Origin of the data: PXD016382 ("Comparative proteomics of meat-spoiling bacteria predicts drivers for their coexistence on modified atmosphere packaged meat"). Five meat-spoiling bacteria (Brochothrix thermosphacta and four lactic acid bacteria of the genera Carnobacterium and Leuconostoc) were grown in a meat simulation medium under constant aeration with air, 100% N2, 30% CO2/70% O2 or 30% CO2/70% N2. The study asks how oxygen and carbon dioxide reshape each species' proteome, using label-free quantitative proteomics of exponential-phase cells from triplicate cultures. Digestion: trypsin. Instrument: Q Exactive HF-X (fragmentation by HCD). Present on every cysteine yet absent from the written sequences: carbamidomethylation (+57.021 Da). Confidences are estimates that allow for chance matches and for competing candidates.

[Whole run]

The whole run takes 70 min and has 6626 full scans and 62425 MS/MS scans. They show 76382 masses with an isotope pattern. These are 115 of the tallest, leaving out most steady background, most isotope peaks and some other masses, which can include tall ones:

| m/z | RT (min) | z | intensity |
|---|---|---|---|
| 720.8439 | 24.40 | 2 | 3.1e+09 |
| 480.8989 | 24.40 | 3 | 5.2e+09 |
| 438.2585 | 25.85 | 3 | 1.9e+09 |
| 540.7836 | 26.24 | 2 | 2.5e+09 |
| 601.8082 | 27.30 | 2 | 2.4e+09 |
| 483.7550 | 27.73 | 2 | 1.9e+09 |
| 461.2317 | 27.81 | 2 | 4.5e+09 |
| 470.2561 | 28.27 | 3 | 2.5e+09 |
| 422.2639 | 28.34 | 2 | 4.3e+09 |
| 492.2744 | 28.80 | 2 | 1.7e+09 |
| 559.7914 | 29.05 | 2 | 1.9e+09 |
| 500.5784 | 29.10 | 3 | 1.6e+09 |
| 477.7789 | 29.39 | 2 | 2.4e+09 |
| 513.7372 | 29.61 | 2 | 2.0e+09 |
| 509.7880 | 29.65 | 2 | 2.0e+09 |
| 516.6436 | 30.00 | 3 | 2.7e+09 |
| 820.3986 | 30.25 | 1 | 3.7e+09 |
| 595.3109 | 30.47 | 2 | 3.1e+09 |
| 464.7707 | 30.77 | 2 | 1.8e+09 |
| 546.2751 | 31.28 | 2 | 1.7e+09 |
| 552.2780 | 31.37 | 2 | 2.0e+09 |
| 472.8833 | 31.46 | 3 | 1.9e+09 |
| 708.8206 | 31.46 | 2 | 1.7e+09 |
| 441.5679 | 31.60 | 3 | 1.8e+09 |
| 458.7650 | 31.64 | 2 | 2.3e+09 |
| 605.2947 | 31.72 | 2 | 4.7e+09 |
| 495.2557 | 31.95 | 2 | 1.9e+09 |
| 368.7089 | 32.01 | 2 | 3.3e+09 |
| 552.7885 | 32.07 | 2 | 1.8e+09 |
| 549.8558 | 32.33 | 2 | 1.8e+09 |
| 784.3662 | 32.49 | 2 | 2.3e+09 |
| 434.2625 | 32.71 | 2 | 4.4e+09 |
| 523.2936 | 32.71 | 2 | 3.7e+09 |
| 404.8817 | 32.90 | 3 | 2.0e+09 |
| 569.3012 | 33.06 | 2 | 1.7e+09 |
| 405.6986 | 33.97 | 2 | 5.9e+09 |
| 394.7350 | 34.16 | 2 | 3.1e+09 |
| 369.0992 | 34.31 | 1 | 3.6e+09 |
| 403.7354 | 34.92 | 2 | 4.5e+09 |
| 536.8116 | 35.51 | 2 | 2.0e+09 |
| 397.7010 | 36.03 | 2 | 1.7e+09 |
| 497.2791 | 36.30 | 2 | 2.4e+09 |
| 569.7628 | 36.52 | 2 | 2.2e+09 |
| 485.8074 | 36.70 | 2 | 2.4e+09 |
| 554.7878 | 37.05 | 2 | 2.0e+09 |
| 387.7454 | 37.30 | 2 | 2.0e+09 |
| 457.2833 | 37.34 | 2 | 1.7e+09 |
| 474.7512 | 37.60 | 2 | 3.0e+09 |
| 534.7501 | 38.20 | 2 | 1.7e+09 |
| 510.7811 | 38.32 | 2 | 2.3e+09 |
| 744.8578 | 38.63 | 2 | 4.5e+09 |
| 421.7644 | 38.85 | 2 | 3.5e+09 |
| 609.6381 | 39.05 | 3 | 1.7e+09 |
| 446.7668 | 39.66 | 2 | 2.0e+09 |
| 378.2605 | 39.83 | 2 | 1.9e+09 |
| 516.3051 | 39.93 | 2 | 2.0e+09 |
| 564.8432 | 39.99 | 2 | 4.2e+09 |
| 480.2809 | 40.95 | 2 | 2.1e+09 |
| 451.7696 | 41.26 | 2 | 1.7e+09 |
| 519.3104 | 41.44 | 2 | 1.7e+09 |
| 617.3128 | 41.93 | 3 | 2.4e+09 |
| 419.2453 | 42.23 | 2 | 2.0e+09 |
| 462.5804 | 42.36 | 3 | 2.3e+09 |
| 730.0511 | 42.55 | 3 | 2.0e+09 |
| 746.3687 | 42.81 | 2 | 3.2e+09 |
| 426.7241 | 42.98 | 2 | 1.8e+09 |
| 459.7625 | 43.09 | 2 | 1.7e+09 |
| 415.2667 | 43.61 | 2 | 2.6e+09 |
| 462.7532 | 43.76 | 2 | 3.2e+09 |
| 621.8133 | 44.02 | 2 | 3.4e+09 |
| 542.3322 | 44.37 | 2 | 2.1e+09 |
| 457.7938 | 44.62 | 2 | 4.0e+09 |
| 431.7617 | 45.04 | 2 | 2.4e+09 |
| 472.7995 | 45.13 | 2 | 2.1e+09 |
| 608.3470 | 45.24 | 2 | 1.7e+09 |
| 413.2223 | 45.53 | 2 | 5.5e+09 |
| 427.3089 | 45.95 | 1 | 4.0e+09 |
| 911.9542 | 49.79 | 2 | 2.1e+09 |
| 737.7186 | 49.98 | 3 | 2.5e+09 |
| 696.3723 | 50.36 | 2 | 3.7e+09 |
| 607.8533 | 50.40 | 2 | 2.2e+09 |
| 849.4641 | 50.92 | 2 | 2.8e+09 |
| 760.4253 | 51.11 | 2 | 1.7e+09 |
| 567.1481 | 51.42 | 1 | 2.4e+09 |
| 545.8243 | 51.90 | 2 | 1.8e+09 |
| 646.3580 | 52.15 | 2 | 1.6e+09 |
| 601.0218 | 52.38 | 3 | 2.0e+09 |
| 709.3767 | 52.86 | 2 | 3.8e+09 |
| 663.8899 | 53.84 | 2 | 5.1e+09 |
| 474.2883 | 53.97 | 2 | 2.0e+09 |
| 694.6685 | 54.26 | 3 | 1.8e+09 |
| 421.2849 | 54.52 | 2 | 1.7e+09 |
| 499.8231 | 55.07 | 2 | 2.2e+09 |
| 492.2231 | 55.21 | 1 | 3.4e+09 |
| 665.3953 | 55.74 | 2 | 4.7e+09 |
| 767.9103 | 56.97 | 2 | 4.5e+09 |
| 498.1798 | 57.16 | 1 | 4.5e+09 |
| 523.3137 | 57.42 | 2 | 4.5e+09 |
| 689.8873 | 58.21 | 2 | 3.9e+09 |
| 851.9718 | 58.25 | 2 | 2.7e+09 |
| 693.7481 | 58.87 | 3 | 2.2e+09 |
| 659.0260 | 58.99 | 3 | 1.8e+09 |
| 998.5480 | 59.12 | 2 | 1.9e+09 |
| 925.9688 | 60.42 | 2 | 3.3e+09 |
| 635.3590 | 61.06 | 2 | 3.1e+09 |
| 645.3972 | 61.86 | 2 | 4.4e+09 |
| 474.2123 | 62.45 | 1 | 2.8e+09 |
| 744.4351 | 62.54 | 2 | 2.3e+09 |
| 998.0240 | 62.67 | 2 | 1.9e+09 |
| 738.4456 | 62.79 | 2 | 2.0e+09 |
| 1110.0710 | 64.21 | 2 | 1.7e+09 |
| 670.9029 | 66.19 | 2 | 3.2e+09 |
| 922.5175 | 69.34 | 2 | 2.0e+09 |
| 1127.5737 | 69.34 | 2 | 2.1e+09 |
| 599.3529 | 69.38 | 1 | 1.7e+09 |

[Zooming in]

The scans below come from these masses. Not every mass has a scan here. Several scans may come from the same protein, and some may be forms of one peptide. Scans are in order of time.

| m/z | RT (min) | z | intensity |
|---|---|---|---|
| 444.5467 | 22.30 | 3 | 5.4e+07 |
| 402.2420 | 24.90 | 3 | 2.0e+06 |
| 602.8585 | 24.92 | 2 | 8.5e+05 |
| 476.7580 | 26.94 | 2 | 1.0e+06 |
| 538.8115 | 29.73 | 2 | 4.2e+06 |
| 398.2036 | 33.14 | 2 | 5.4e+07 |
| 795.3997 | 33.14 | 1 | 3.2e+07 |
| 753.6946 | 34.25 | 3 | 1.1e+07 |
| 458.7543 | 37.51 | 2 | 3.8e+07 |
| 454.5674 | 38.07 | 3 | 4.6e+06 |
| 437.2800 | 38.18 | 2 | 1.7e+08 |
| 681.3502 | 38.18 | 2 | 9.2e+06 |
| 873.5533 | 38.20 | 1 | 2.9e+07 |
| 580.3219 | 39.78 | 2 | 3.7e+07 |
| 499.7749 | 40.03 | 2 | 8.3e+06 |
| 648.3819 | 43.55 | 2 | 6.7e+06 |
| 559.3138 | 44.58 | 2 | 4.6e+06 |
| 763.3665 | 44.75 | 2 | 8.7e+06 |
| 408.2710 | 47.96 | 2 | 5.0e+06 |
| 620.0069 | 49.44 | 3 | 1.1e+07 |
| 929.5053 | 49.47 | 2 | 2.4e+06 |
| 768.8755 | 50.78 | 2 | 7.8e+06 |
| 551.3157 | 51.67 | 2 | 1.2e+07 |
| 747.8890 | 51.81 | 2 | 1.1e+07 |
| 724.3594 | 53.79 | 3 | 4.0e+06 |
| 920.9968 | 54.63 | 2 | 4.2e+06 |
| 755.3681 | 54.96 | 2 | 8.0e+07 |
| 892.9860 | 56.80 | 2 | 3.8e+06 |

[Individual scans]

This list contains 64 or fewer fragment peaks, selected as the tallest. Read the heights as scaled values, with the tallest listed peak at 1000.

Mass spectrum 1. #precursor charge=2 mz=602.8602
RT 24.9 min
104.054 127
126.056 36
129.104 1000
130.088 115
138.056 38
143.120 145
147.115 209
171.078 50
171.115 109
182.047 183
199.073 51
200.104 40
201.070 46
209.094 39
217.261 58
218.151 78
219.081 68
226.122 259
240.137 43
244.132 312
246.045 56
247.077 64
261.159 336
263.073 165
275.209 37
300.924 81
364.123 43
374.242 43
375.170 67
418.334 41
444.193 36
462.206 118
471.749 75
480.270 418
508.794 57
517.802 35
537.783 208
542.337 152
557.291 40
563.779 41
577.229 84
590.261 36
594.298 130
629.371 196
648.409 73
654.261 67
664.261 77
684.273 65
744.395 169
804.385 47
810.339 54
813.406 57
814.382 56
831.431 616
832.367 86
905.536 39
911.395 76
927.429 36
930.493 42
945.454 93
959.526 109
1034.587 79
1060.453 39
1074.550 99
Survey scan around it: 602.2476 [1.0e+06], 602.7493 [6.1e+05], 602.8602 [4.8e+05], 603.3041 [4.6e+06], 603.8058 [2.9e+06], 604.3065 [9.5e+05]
Leading candidate: AVEKEPYLKK, probable, 90%
Labelled peaks: y1-17 at 130.088; a2 at 143.120; y1 at 147.115; b2 at 171.115; y2 at 275.209; y8-18^2+ at 508.794; y8^2+ at 517.802; b5 at 557.291; y5 at 648.409; y7 at 905.536; b8 at 930.493; y8 at 1034.587
Another precursor seems to contribute: MDKSDSPALNK [z=2] - b2 at 247.077; y3 at 374.242; b3 at 375.170; b4 at 462.206; b5 at 577.229; b6 at 664.261; y10 at 1074.550

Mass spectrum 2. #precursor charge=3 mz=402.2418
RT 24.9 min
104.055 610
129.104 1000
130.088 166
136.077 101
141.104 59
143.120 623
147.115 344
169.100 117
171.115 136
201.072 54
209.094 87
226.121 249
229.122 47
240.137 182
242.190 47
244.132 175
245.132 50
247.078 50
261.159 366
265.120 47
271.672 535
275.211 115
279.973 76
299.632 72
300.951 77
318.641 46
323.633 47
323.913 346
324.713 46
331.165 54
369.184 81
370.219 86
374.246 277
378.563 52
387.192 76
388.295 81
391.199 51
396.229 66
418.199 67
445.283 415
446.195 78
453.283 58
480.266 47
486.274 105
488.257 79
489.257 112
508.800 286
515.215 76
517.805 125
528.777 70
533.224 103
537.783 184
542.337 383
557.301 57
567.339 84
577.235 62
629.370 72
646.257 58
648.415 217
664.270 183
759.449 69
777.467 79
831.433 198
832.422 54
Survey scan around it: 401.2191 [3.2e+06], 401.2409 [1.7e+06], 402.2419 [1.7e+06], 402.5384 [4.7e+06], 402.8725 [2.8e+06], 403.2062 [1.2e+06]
The same neutral mass as scan 1, in a different charge state and at about the same time. Shared peaks include that scan's b2, b5, y1, y2, y5 and y8^2+.
Leading candidate: AVEKEPYLKK, secure, 99%
Labelled peaks: y1-18 at 129.104; y1-17 at 130.088; imm. Y at 136.077; a2 at 143.120; y1 at 147.115; b2 at 171.115; y2 at 275.211; y5^2+ at 324.713; int EKE-18 at 369.184; y9^3+ at 378.563; int EKE at 387.192; y3 at 388.295; y7^2+ at 453.283; y8-18^2+ at 508.800; y8^2+ at 517.805; b5 at 557.301; y9^2+ at 567.339; y5 at 648.415; y6-18 at 759.449; y6 at 777.467
Another precursor seems to contribute: MDKSDSPALNK [z=3] - b2 at 247.078; y2 at 261.159; y3 at 374.246; y4 at 445.283; y5 at 542.337; b5 at 577.235; y6 at 629.370; b6 at 664.270; y8 at 831.433

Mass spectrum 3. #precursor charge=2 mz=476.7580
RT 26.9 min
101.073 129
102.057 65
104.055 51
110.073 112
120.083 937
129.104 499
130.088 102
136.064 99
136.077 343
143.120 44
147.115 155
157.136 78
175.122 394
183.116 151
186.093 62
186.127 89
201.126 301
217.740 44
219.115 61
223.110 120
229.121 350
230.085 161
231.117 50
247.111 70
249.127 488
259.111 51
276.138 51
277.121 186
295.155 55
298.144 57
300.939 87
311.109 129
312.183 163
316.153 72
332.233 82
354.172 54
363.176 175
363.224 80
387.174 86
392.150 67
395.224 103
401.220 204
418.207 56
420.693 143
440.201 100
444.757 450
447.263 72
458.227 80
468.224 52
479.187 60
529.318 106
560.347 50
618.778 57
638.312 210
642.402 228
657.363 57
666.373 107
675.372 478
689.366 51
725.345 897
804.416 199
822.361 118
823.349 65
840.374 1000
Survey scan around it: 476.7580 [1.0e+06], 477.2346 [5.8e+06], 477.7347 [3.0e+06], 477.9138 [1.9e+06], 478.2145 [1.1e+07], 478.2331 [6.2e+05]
Leading candidate: YM[+15.9949]LKPER, probable, 90%
Labelled peaks: imm. E at 102.057; imm. M at 104.055; imm. Y at 136.077; y1 at 175.122; b2-64 at 247.111; b2 at 311.109; y6-64^2+ at 363.224; y6^2+ at 395.224; y3 at 401.220; parent-64^2+ at 444.757; y4 at 529.318; y5 at 642.402
Another precursor seems to contribute: IDSYYHR [z=2] - b2 at 229.121; y2 at 312.183; b3 at 316.153; y4 at 638.312; y5 at 725.345; y6 at 840.374

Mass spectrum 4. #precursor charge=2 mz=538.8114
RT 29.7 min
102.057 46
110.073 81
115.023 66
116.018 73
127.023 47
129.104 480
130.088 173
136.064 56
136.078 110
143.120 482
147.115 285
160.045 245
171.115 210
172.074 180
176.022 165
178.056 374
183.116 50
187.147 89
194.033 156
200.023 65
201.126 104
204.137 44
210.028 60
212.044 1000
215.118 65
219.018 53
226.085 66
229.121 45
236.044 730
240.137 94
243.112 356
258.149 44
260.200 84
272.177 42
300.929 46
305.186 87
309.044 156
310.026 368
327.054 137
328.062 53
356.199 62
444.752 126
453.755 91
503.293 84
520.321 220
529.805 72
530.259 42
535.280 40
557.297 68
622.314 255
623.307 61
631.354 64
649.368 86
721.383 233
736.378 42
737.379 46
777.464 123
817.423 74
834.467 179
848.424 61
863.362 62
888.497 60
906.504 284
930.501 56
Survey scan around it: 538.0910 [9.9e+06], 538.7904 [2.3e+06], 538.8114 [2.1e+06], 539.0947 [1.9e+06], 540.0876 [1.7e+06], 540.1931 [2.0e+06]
Compared with scan 2, this peptide measures about 128.10 Da lighter. Recurring here: that scan's b2, b5 and y1. Shifted by that mass, divided by the ion's charge: scan 2's y3 to 260.200 (y2 here), y5 to 520.321 (y4 here), y6 to 649.368 (y5 here), y8^2+ to 453.755 (y7^2+ here), y9^2+ to 503.293 (y8^2+ here).
Leading candidate: AVEKEPYLK, secure, 99%
Labelled peaks: imm. E at 102.057; y1-18 at 129.104; y1-17 at 130.088; imm. Y at 136.078; a2 at 143.120; y1 at 147.115; b2 at 171.115; y2 at 260.200; y7-18^2+ at 444.752; y7^2+ at 453.755; y8^2+ at 503.293; y4 at 520.321; parent-18^2+ at 529.805; b5 at 557.297; y5-18 at 631.354; y5 at 649.368; y6 at 777.464; b7 at 817.423; y7-18 at 888.497; y7 at 906.504; b8 at 930.501
Another precursor seems to contribute: NGALVSTETGK [z=2] - b2 at 172.074; y2 at 204.137; b3 at 243.112; y3 at 305.186; b4 at 356.199; y5 at 535.280; y6 at 622.314; y7 at 721.383; y8 at 834.467

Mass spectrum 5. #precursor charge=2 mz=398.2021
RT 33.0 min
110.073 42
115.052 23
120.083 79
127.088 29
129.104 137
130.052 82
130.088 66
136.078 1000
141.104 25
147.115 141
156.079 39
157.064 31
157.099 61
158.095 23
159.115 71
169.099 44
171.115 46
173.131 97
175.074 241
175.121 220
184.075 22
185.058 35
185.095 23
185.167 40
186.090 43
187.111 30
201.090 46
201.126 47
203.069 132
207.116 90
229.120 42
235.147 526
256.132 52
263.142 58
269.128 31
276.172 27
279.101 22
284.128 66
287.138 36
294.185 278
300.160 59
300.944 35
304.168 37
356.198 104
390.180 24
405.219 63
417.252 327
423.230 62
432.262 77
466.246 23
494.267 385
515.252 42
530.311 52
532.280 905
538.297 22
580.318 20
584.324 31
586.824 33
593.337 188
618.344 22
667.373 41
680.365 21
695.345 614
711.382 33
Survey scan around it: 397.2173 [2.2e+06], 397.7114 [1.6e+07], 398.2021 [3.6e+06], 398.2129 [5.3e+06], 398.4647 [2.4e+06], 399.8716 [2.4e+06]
Leading candidate: DSVAEFK, secure, 99%
Labelled peaks: imm. F at 120.083; y1-18 at 129.104; y1-17 at 130.088; y1 at 147.115; a2 at 175.074; b2-18 at 185.058; b2 at 203.069; y2-18 at 276.172; b3-18 at 284.128; y2 at 294.185; int VAE at 300.160; y3-18 at 405.219; y3 at 423.230; y4 at 494.267; y5 at 593.337; y6 at 680.365

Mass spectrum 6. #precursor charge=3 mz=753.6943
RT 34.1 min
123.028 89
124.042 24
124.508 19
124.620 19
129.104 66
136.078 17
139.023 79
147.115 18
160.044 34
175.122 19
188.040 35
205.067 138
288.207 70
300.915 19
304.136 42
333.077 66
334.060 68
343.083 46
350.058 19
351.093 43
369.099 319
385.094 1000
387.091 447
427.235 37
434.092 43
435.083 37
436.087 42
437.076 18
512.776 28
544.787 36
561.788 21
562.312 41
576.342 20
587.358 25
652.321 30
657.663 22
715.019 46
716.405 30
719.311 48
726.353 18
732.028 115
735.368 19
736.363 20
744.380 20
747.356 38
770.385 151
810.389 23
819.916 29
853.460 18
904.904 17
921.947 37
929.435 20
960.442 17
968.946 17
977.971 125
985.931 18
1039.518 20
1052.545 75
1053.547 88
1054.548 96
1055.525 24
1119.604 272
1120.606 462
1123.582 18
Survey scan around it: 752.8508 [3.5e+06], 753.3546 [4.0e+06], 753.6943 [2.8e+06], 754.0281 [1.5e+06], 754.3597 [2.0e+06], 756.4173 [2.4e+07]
Leading candidate: no peptide assigned

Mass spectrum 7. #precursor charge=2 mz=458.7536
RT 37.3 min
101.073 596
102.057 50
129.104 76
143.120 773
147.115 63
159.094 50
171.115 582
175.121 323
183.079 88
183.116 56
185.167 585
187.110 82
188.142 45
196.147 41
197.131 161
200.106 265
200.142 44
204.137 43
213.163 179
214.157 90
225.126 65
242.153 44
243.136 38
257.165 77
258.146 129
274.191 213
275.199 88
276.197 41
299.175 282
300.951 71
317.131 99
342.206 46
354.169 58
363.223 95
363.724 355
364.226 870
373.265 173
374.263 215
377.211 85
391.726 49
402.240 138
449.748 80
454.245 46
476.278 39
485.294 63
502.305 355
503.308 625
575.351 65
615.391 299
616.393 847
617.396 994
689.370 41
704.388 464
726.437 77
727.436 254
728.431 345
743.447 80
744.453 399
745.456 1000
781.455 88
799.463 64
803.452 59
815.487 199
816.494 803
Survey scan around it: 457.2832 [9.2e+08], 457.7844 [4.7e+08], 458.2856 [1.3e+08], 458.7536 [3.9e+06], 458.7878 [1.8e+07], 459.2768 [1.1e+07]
Leading candidate: QVTWPTGK, probable, 90%
Labelled peaks: a1 at 101.073; y1-18 at 129.104; y1 at 147.115; imm. W at 159.094; y2-17 at 187.110; a2 at 200.142; y2 at 204.137; y4 at 402.240; parent-18^2+ at 449.748; y6 at 689.370

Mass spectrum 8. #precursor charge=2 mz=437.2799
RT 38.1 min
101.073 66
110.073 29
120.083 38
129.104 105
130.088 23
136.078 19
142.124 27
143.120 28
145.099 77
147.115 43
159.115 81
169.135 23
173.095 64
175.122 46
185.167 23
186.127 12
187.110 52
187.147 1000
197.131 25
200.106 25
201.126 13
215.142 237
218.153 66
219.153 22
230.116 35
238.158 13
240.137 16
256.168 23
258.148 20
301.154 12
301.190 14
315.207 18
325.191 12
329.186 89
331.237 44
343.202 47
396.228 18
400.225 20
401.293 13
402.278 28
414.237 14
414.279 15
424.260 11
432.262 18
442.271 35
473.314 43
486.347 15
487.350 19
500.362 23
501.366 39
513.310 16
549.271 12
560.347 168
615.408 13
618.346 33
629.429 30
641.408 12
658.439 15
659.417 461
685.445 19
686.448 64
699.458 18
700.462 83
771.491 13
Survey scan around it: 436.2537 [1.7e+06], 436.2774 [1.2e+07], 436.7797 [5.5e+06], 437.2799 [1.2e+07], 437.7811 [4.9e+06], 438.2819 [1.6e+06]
Leading candidate: TIVSAAIAK, secure, 99%
Labelled peaks: y1-18 at 129.104; y1-17 at 130.088; y1 at 147.115; int VS-28 at 159.115; int VS at 187.110; a2 at 187.147; b2-18 at 197.131; y2-17 at 201.126; b2 at 215.142; y2 at 218.153; int SAA at 230.116; int VSA-18 at 240.137; int AAI at 256.168; int VSA at 258.148; int VSAA at 329.186; y3 at 331.237; int SAAI at 343.202; y4 at 402.278; y5 at 473.314; y6 at 560.347; y7-18 at 641.408; y7 at 659.417

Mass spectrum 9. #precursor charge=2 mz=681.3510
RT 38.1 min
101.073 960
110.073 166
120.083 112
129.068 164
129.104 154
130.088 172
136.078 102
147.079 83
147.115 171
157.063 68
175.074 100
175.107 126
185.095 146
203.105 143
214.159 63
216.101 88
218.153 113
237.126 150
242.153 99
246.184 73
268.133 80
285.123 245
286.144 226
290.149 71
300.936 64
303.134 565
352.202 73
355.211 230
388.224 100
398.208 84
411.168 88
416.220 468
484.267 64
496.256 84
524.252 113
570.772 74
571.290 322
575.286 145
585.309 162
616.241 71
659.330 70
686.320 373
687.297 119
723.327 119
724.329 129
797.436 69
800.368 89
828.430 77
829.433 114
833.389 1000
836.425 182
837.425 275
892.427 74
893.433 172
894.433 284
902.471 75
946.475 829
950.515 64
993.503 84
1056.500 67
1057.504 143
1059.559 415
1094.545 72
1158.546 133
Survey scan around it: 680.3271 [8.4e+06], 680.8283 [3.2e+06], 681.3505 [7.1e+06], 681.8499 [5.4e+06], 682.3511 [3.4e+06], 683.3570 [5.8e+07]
Leading candidate: SSQLLFDSEHAK, secure, 99%
Labelled peaks: imm. Q at 101.073; imm. H at 110.073; imm. F at 120.083; y1-18 at 129.104; y1-17 at 130.088; a2 at 147.079; y1 at 147.115; b2-18 at 157.063; b2 at 175.074; int QL-28 at 214.159; int SQ at 216.101; y2 at 218.153; int QL at 242.153; b3-18 at 285.123; b3 at 303.134; y3 at 355.211; a4 at 388.224; b4-18 at 398.208; b4 at 416.220; y5 at 571.290; y10-18^2+ at 585.309; y6 at 686.320; y7 at 833.389; y8 at 946.475; y9 at 1059.559

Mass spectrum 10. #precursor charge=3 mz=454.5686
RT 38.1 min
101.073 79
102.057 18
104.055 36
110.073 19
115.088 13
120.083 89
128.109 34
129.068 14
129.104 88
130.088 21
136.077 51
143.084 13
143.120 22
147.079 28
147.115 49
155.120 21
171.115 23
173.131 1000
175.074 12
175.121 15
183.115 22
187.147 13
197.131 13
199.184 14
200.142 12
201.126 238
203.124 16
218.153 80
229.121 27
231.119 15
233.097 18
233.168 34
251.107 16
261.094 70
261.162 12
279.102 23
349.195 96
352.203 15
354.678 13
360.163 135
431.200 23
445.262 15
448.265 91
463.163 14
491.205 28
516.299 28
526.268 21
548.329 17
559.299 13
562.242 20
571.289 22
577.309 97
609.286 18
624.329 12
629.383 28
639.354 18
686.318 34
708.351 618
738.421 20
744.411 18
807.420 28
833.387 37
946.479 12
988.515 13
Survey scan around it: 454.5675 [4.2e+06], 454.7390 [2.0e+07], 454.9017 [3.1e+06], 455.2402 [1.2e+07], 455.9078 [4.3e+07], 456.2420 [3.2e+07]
Same neutral mass as scan 9, at another charge and at about the same time. The peaks in common include scan 9's b2, y1, y2, y5, y6, y7 and y8.
Leading candidate: SSQLLFDSEHAK, secure, 99%
Labelled peaks: imm. Q at 101.073; imm. E at 102.057; imm. H at 110.073; imm. F at 120.083; y1-18 at 129.104; y1-17 at 130.088; a2 at 147.079; y1 at 147.115; b2 at 175.074; y2-18 at 200.142; y2-17 at 201.126; y2 at 218.153; y5 at 571.289; y6 at 686.318; y7 at 833.387; y8 at 946.479

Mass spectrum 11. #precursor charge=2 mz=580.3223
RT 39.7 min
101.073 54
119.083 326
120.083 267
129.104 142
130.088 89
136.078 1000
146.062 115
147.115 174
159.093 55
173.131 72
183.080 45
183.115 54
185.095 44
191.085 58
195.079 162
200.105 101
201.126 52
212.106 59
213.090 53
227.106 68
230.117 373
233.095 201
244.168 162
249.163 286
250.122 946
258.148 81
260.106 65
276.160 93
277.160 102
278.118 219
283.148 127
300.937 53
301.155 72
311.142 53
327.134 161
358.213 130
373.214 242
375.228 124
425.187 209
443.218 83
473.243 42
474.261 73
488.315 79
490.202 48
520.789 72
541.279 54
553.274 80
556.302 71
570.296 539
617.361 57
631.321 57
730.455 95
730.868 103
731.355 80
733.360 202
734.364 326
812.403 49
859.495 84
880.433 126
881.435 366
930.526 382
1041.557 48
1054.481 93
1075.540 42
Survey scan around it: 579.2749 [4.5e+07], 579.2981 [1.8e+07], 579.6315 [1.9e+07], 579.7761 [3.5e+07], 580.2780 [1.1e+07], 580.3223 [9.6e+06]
Leading candidate: TQAEIEIVEK, secure, 99%
Labelled peaks: imm. Q at 101.073; y1-18 at 129.104; y1-17 at 130.088; y1 at 147.115; b2-18 at 212.106; b2-17 at 213.090; b2 at 230.117; y2-18 at 258.148; y2 at 276.160; b3 at 301.155; y3 at 375.228; y4 at 488.315; y9-18^2+ at 520.789; y5 at 617.361; y7 at 859.495; y8 at 930.526; y9-17 at 1041.557
Another precursor seems to contribute: NYFYPDNPK [z=2] - y2 at 244.168; b2 at 278.118; y3 at 358.213; b3 at 425.187; y4 at 473.243; y5 at 570.296; y6 at 733.360; y7 at 880.433

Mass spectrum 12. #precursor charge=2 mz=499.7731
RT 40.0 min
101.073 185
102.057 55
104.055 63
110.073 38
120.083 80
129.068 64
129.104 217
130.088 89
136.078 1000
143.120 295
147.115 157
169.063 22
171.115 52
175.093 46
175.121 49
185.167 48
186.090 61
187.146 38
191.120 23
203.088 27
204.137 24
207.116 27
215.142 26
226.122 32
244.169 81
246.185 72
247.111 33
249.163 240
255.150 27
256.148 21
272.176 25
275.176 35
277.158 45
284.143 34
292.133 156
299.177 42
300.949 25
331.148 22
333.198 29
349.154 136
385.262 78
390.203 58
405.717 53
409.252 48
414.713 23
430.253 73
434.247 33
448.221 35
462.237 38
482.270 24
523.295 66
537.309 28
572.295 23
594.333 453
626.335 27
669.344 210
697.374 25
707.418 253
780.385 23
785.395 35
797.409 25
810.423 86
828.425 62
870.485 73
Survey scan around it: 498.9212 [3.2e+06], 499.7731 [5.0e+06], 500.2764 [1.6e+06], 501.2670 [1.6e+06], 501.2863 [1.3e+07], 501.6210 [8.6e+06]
Leading candidate: GAYIANYVK, probable, 90%
Labelled peaks: a2 at 101.073; b2 at 129.068; y1-18 at 129.104; y1-17 at 130.088; imm. Y at 136.078; y1 at 147.115; int AN at 186.090; y2 at 246.185; int YI-28 at 249.163; int YI at 277.158; b3 at 292.133; int IAN at 299.177; int ANY at 349.154; y3 at 409.252; y4 at 523.295; b6-18 at 572.295; y5 at 594.333; y6 at 707.418; y7 at 870.485

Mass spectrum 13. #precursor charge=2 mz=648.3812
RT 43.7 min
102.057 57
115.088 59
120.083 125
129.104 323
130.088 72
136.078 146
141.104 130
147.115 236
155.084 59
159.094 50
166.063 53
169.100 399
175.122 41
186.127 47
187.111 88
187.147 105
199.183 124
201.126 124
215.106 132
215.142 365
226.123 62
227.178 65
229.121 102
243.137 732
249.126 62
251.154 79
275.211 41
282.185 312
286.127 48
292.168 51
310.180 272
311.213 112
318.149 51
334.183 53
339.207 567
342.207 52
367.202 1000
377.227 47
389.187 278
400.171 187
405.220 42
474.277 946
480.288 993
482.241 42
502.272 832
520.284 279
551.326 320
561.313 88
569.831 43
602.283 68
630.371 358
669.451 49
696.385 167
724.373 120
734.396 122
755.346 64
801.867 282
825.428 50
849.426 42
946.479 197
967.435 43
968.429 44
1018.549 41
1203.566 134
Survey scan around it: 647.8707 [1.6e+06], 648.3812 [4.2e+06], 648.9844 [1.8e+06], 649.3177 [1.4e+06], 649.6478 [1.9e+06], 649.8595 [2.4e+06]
Leading candidate: no peptide assigned

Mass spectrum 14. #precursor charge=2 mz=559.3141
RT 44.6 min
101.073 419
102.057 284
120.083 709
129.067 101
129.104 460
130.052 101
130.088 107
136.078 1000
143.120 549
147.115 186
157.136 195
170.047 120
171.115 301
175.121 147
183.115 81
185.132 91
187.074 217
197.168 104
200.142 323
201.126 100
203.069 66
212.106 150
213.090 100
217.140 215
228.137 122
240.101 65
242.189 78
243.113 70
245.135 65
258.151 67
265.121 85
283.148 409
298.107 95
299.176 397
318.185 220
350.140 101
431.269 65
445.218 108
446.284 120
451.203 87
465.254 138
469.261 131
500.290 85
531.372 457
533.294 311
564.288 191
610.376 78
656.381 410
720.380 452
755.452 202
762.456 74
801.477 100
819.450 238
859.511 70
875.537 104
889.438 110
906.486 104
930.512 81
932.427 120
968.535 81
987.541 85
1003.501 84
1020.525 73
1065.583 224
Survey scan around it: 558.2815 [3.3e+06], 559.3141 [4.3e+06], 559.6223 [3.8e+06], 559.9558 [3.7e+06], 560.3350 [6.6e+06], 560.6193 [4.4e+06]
Leading candidate: GLQVGVLEM[+15.9949]R, secure, 99%
Labelled peaks: imm. Q at 101.073; imm. E at 102.057; a2 at 143.120; b2 at 171.115; y1 at 175.121; b3 at 299.176; y3 at 451.203; y8-18^2+ at 465.254; y4-64 at 500.290; y4 at 564.288; y6-64 at 656.381; y6 at 720.380; y7-64 at 755.452; y7 at 819.450

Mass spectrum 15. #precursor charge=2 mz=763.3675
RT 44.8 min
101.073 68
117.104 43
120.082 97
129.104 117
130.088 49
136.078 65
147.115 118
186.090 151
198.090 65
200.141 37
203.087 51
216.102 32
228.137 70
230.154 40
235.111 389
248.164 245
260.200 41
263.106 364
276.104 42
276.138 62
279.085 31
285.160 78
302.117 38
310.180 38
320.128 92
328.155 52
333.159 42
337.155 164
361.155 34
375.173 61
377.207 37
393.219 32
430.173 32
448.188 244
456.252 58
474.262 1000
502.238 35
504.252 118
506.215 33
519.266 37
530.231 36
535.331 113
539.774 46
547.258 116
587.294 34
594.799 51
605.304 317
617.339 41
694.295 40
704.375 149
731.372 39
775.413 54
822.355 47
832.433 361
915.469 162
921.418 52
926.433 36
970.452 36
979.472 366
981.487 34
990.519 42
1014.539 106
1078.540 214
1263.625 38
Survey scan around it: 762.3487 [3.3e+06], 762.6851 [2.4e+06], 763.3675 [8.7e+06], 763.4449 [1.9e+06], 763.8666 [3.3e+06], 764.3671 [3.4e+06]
Leading candidate: DFGQVM[+15.9949]GAVMPETK, secure, 99%
Labelled peaks: imm. Q at 101.073; imm. F at 120.082; y1-18 at 129.104; y1-17 at 130.088; y1 at 147.115; int GQ at 186.090; int QV-28 at 200.141; int QV at 228.137; y2-18 at 230.154; a2 at 235.111; y2 at 248.164; b2 at 263.106; int M[+15.9949]GA at 276.104; int GQV at 285.160; b3-18 at 302.117; b3 at 320.128; int PET at 328.155; int FGQ at 333.159; int QVM[+15.9949] at 375.173; y3 at 377.207; b4-18 at 430.173; b4 at 448.188; y4-18 at 456.252; y4 at 474.262; a5 at 519.266; b5-17 at 530.231; y10^2+ at 539.774; b5 at 547.258; y5-18 at 587.294; y11-18^2+ at 594.799; y5 at 605.304; b6 at 694.295; y6 at 704.375; y7 at 775.413; b8 at 822.355; y8 at 832.433; y9-64 at 915.469; b9 at 921.418; y9 at 979.472; y10-64 at 1014.539; y10 at 1078.540; y12 at 1263.625

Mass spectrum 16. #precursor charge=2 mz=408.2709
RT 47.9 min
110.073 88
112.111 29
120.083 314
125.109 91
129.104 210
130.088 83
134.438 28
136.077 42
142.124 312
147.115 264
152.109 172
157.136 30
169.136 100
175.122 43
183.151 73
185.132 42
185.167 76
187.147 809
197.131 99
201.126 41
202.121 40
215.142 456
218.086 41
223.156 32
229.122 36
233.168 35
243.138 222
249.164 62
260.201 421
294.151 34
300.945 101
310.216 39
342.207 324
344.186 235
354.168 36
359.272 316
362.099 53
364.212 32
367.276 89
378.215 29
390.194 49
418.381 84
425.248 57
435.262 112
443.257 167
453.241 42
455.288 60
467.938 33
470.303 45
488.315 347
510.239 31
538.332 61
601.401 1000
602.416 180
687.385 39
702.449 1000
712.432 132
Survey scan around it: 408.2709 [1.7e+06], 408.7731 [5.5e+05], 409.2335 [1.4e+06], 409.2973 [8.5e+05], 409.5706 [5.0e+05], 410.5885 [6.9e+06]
Leading candidate: LTIEVLK, secure, 99%
Labelled peaks: y1-18 at 129.104; y1-17 at 130.088; y1 at 147.115; a2 at 187.147; b2-18 at 197.131; int EV-28 at 201.126; b2 at 215.142; int EV at 229.122; int IE at 243.138; y2 at 260.201; b3-18 at 310.216; int IEV at 342.207; int TIE at 344.186; y3 at 359.272; int TIEV at 443.257; y4-18 at 470.303; y4 at 488.315; b5-18 at 538.332; y5 at 601.401; y6 at 702.449

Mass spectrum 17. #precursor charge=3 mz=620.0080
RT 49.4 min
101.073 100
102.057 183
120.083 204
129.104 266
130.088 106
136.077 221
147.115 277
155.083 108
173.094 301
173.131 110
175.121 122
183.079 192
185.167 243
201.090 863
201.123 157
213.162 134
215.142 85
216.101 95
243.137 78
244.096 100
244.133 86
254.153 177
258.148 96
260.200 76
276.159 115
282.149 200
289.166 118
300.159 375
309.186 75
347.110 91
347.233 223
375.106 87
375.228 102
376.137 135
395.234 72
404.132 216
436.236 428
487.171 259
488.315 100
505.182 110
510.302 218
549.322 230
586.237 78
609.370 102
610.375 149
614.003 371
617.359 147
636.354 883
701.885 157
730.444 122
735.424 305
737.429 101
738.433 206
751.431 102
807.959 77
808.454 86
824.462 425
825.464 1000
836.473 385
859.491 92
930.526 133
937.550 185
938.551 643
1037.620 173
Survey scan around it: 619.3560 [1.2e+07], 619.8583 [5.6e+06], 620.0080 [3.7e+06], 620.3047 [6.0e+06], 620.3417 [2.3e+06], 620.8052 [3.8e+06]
Against scan 11, the neutral mass is about 698.37 Da heavier. The peaks in common include scan 11's y1, y2, y3, y4, y5, y7 and y8.
Leading candidate: QDLVDKTQAEIEIVEK, secure, 99%
Labelled peaks: a1 at 101.073; imm. E at 102.057; y1-18 at 129.104; y1-17 at 130.088; y1 at 147.115; a2 at 216.101; b2 at 244.096; y2-18 at 258.148; y2 at 276.159; y5^2+ at 309.186; y3 at 375.228; y4 at 488.315; parent-18^3+ at 614.003; y5 at 617.359; y12^2+ at 701.885; y6 at 730.444; y14^2+ at 807.959; y14^2+ isotope at 808.454; y7 at 859.491; y8 at 930.526
Another precursor seems to contribute: EAVLSQVYSLK [z=2] - b2 at 201.090; y2 at 260.200; b3 at 300.159; y3 at 347.233; y4 at 510.302; y5 at 609.370; y6 at 737.429; y7 at 824.462; y8 at 937.550

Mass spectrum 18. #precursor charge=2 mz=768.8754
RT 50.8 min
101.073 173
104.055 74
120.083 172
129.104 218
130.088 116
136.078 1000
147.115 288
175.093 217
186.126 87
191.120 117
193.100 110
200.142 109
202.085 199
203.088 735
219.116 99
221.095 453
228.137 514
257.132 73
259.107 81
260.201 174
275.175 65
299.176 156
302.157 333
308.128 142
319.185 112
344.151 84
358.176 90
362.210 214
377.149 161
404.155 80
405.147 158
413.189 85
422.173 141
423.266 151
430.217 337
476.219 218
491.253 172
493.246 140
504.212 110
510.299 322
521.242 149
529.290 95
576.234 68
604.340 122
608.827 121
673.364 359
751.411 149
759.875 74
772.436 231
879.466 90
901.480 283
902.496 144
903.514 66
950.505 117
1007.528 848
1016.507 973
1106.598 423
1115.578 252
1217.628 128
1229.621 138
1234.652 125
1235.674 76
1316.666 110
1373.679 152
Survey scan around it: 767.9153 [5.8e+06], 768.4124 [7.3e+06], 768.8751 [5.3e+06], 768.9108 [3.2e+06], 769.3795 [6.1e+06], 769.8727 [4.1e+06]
Leading candidate: YGSNVDEVYSYLK, secure, 99%
Labelled peaks: y1-18 at 129.104; y1-17 at 130.088; imm. Y at 136.078; y1 at 147.115; a2 at 193.100; int SN at 202.085; b2 at 221.095; int GSN at 259.107; y2 at 260.201; b3 at 308.128; int VDE at 344.151; int GSNV at 358.176; b4-17 at 405.147; b4 at 422.173; y3 at 423.266; a5 at 493.246; b5-17 at 504.212; y4 at 510.299; b5 at 521.242; y5 at 673.364; parent-18^2+ at 759.875; y6 at 772.436; y7 at 901.480; y8 at 1016.507; y9 at 1115.578; y10 at 1229.621; y11 at 1316.666; y12 at 1373.679
Another precursor seems to contribute: MAVQVGAQFLESQK [z=2] - b2 at 203.088; y2 at 275.175; b3 at 302.157; y3 at 362.210; b4 at 430.217; y4 at 491.253; b5 at 529.290; y5 at 604.340; y6 at 751.411; y7 at 879.466; y8 at 950.505; y9 at 1007.528; y10 at 1106.598; y11 at 1234.652

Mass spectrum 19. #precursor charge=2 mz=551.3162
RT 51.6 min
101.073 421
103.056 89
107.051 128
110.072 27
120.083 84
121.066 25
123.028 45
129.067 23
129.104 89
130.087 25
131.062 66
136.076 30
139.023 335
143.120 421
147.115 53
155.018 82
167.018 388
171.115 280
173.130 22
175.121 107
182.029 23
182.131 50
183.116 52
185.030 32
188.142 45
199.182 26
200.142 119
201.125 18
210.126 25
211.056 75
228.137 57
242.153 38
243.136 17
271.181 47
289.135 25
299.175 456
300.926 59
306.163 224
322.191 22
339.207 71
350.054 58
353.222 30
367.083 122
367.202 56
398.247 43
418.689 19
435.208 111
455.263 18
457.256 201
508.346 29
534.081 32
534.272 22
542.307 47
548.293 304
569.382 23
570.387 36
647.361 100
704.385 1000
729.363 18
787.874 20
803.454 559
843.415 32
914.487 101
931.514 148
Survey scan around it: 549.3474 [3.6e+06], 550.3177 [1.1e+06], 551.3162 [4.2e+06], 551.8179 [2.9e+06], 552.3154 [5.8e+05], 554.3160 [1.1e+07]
Against scan 14, this peptide measures about 16.00 Da lighter. The peaks in common include scan 14's b2, b3 and y1. Moved by the same mass: that scan's y3 to 435.208, y4 to 548.293, y6 to 704.385, y7 to 803.454.
Leading candidate: GLQVGVLEMR, secure, 99%
Labelled peaks: imm. Q at 101.073; a2 at 143.120; b2 at 171.115; y1 at 175.121; int QV-28 at 200.142; int QV at 228.137; int LQ at 242.153; int LE at 243.136; a3 at 271.181; y2-17 at 289.135; b3 at 299.175; y2 at 306.163; b4 at 398.247; y3 at 435.208; b5 at 455.263; y8-18^2+ at 457.256; parent-18^2+ at 542.307; y4 at 548.293; y5 at 647.361; y6 at 704.385; y7 at 803.454; y8-17 at 914.487; y8 at 931.514

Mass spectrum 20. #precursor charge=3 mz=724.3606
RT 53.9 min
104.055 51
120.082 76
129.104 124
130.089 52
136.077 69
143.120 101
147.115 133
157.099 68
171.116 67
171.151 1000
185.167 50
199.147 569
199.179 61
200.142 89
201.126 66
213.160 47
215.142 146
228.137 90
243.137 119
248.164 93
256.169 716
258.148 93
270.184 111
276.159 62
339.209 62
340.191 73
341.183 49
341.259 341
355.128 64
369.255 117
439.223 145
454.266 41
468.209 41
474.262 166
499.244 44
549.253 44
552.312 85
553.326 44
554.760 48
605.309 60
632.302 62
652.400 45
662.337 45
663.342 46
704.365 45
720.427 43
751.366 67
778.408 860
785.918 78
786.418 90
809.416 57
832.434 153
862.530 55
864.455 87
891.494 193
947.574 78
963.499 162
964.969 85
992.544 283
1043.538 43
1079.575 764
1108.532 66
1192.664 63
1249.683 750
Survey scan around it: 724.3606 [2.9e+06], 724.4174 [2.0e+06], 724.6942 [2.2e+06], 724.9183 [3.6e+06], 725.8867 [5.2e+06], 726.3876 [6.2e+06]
Leading candidate: VGASSMKDFGQVMGAVMPETK with an M+1 precursor, probable, 90%
Labelled peaks: imm. M at 104.055; imm. F at 120.082; a2 at 129.104; y1-17 at 130.089; y1 at 147.115; b2 at 157.099; a3 at 200.142; b3 at 228.137; y2 at 248.164; y4 at 474.262; b11^2+ at 554.760; y5 at 605.309; y8 at 832.434; b11 at 1108.532

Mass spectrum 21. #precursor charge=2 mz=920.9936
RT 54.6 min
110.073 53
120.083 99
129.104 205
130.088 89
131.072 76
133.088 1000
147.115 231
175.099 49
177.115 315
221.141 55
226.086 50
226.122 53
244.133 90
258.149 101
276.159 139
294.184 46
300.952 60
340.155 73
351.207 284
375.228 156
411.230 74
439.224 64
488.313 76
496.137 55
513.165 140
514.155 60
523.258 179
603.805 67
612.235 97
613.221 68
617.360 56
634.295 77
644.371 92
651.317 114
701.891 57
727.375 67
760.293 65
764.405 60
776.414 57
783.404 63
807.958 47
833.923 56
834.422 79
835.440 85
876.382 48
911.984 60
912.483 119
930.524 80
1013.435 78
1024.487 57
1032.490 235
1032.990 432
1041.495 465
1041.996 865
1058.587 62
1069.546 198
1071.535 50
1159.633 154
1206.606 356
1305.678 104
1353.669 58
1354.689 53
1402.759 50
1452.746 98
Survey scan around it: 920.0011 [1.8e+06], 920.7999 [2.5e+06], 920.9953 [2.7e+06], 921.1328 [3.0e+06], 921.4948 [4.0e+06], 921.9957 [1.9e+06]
Against scan 17, the neutral mass is about 17.03 Da lighter. Recurring here: scan 17's y1, y2, y3, y4, y5, y8 and y14^2+.
Leading candidate: [-17.0265]-QDLVDKTQAEIEIVEK, secure, 99%
Labelled peaks: y1-18 at 129.104; y1-17 at 130.088; y1 at 147.115; y2-18 at 258.149; y2 at 276.159; b3 at 340.155; y3 at 375.228; a4 at 411.230; b4 at 439.224; y4 at 488.313; b11-18^2+ at 603.805; y5 at 617.360; y11^2+ at 644.371; b7 at 783.404; y14^2+ at 807.958; parent-18^2+ at 911.984; parent-17^2+ at 912.483; y8 at 930.524; y9 at 1058.587; y10 at 1159.633; b11-18 at 1206.606; b12 at 1353.669; y12 at 1402.759

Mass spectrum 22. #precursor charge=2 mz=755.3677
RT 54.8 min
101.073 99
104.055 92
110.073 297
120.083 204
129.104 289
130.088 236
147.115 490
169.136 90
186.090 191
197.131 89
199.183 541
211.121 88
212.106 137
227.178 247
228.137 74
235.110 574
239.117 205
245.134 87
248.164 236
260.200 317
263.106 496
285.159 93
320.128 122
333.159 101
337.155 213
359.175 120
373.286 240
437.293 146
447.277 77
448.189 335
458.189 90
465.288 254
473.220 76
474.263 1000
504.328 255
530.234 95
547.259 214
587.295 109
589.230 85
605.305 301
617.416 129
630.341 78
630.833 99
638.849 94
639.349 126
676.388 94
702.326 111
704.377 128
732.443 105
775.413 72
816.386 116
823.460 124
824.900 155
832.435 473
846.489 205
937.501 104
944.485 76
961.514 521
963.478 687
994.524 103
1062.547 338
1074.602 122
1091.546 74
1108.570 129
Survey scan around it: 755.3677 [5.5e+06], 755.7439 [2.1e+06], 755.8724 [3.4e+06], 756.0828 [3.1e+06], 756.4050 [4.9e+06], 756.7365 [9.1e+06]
Relative to scan 15, this peptide measures about 16.00 Da lighter. The peaks in common include that scan's b5, y1, y2, y4, y5, y6, y7 and y8. Moved by the same mass: that scan's y9 to 963.478, y10 to 1062.547.
Leading candidate: DFGQVMGAVMPETK, secure, 99%
Labelled peaks: imm. Q at 101.073; imm. M at 104.055; imm. F at 120.083; y1-18 at 129.104; y1-17 at 130.088; y1 at 147.115; int GQ at 186.090; int QV at 228.137; a2 at 235.110; y2 at 248.164; b2 at 263.106; int GQV at 285.159; b3 at 320.128; int FGQ at 333.159; b4 at 448.189; y4 at 474.263; b5-17 at 530.234; b5 at 547.259; y5-18 at 587.295; y5 at 605.305; y6 at 704.377; y7 at 775.413; y8 at 832.435; y9 at 963.478; y10 at 1062.547

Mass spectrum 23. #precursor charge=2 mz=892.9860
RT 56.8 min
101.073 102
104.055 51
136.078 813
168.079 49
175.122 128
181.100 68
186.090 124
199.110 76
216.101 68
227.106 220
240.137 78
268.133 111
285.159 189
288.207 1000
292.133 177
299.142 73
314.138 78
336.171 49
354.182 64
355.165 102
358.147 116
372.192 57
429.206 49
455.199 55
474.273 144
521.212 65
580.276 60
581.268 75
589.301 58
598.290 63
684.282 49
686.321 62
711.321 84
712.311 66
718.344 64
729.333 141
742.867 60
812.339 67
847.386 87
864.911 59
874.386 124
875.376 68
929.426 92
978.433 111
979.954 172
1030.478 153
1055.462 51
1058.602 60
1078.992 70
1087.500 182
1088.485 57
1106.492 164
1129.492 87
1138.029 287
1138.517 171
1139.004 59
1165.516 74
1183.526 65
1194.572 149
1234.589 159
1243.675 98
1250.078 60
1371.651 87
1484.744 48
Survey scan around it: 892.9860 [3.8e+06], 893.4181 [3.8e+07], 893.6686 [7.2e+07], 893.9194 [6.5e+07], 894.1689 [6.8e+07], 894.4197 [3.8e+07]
Leading candidate: LGEELNADQELTILAR, probable, 90%
Labelled peaks: y1 at 175.122; b4 at 429.206; y9 at 1058.602; b11-18 at 1194.572; y11 at 1243.675

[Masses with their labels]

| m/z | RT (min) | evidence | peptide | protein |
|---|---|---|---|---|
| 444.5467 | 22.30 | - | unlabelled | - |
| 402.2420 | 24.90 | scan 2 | AVEKEPYLKK | Alpha-glycerophosphate oxidase (A0AAW9JXK7) |
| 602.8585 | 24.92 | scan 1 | AVEKEPYLKK | Alpha-glycerophosphate oxidase (A0AAW9JXK7) |
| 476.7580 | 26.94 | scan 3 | YM[+15.9949]LKPER | Alpha-glycerophosphate oxidase (A0AAW9JXK7) |
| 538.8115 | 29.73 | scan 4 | AVEKEPYLK | Alpha-glycerophosphate oxidase (A0AAW9JXK7) |
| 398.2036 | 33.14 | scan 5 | DSVAEFK | GatB/YqeY domain-containing protein (A0AAW9JQW5) |
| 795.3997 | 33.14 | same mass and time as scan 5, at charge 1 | DSVAEFK | GatB/YqeY domain-containing protein (A0AAW9JQW5) |
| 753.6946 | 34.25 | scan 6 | unlabelled | - |
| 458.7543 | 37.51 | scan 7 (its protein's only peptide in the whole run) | QVTWPTGK | secE (rests on one peptide) |
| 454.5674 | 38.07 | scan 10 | SSQLLFDSEHAK | Alpha-glycerophosphate oxidase (A0AAW9JXK7) |
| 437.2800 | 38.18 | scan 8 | TIVSAAIAK | GatB/YqeY domain-containing protein (A0AAW9JQW5) |
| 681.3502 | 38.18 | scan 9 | SSQLLFDSEHAK | Alpha-glycerophosphate oxidase (A0AAW9JXK7) |
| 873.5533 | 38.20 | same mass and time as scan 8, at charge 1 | TIVSAAIAK | GatB/YqeY domain-containing protein (A0AAW9JQW5) |
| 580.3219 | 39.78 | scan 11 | TQAEIEIVEK | GatB/YqeY domain-containing protein (A0AAW9JQW5) |
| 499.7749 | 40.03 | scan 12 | GAYIANYVK | Alpha-glycerophosphate oxidase (A0AAW9JXK7) |
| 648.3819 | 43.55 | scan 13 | unlabelled | - |
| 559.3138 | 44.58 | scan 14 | GLQVGVLEM[+15.9949]R | Alpha-glycerophosphate oxidase (A0AAW9JXK7) |
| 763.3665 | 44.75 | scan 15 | DFGQVM[+15.9949]GAVMPETK | GatB/YqeY domain-containing protein (A0AAW9JQW5) |
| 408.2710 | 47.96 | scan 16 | LTIEVLK | Alpha-glycerophosphate oxidase (A0AAW9JXK7) |
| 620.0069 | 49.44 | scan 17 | QDLVDKTQAEIEIVEK | GatB/YqeY domain-containing protein (A0AAW9JQW5) |
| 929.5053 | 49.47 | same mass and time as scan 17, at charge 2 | QDLVDKTQAEIEIVEK | GatB/YqeY domain-containing protein (A0AAW9JQW5) |
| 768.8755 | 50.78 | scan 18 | YGSNVDEVYSYLK | Alpha-glycerophosphate oxidase (A0AAW9JXK7) |
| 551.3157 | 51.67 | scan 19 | GLQVGVLEMR | Alpha-glycerophosphate oxidase (A0AAW9JXK7) |
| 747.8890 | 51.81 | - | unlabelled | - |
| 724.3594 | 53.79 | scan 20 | VGASSMKDFGQVMGAVMPETK with an M+1 precursor | GatB/YqeY domain-containing protein (A0AAW9JQW5) |
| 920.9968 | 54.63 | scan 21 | [-17.0265]-QDLVDKTQAEIEIVEK | GatB/YqeY domain-containing protein (A0AAW9JQW5) |
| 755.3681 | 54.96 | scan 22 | DFGQVMGAVMPETK | GatB/YqeY domain-containing protein (A0AAW9JQW5) |
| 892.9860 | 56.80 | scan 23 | LGEELNADQELTILAR | GatB/YqeY domain-containing protein (A0AAW9JQW5) |

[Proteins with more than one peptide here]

- Scans 1, 2, 3, 4, 9, 10, 12, 14, 16, 18 and 19: 8 peptides of Alpha-glycerophosphate oxidase (RAK27_15370, A0AAW9JXK7). These scans cover residues 43-52, 139-155, 174-180, 186-194, 453-465 and 500-511 of its 550 residues.
- Scans 5, 8, 11, 15, 17, 20, 21, 22 and 23: 7 peptides of GatB/YqeY domain-containing protein (RAK27_04880, A0AAW9JQW5). These scans cover residues 40-55, 62-68, 73-88 and 101-130 of its 147 residues.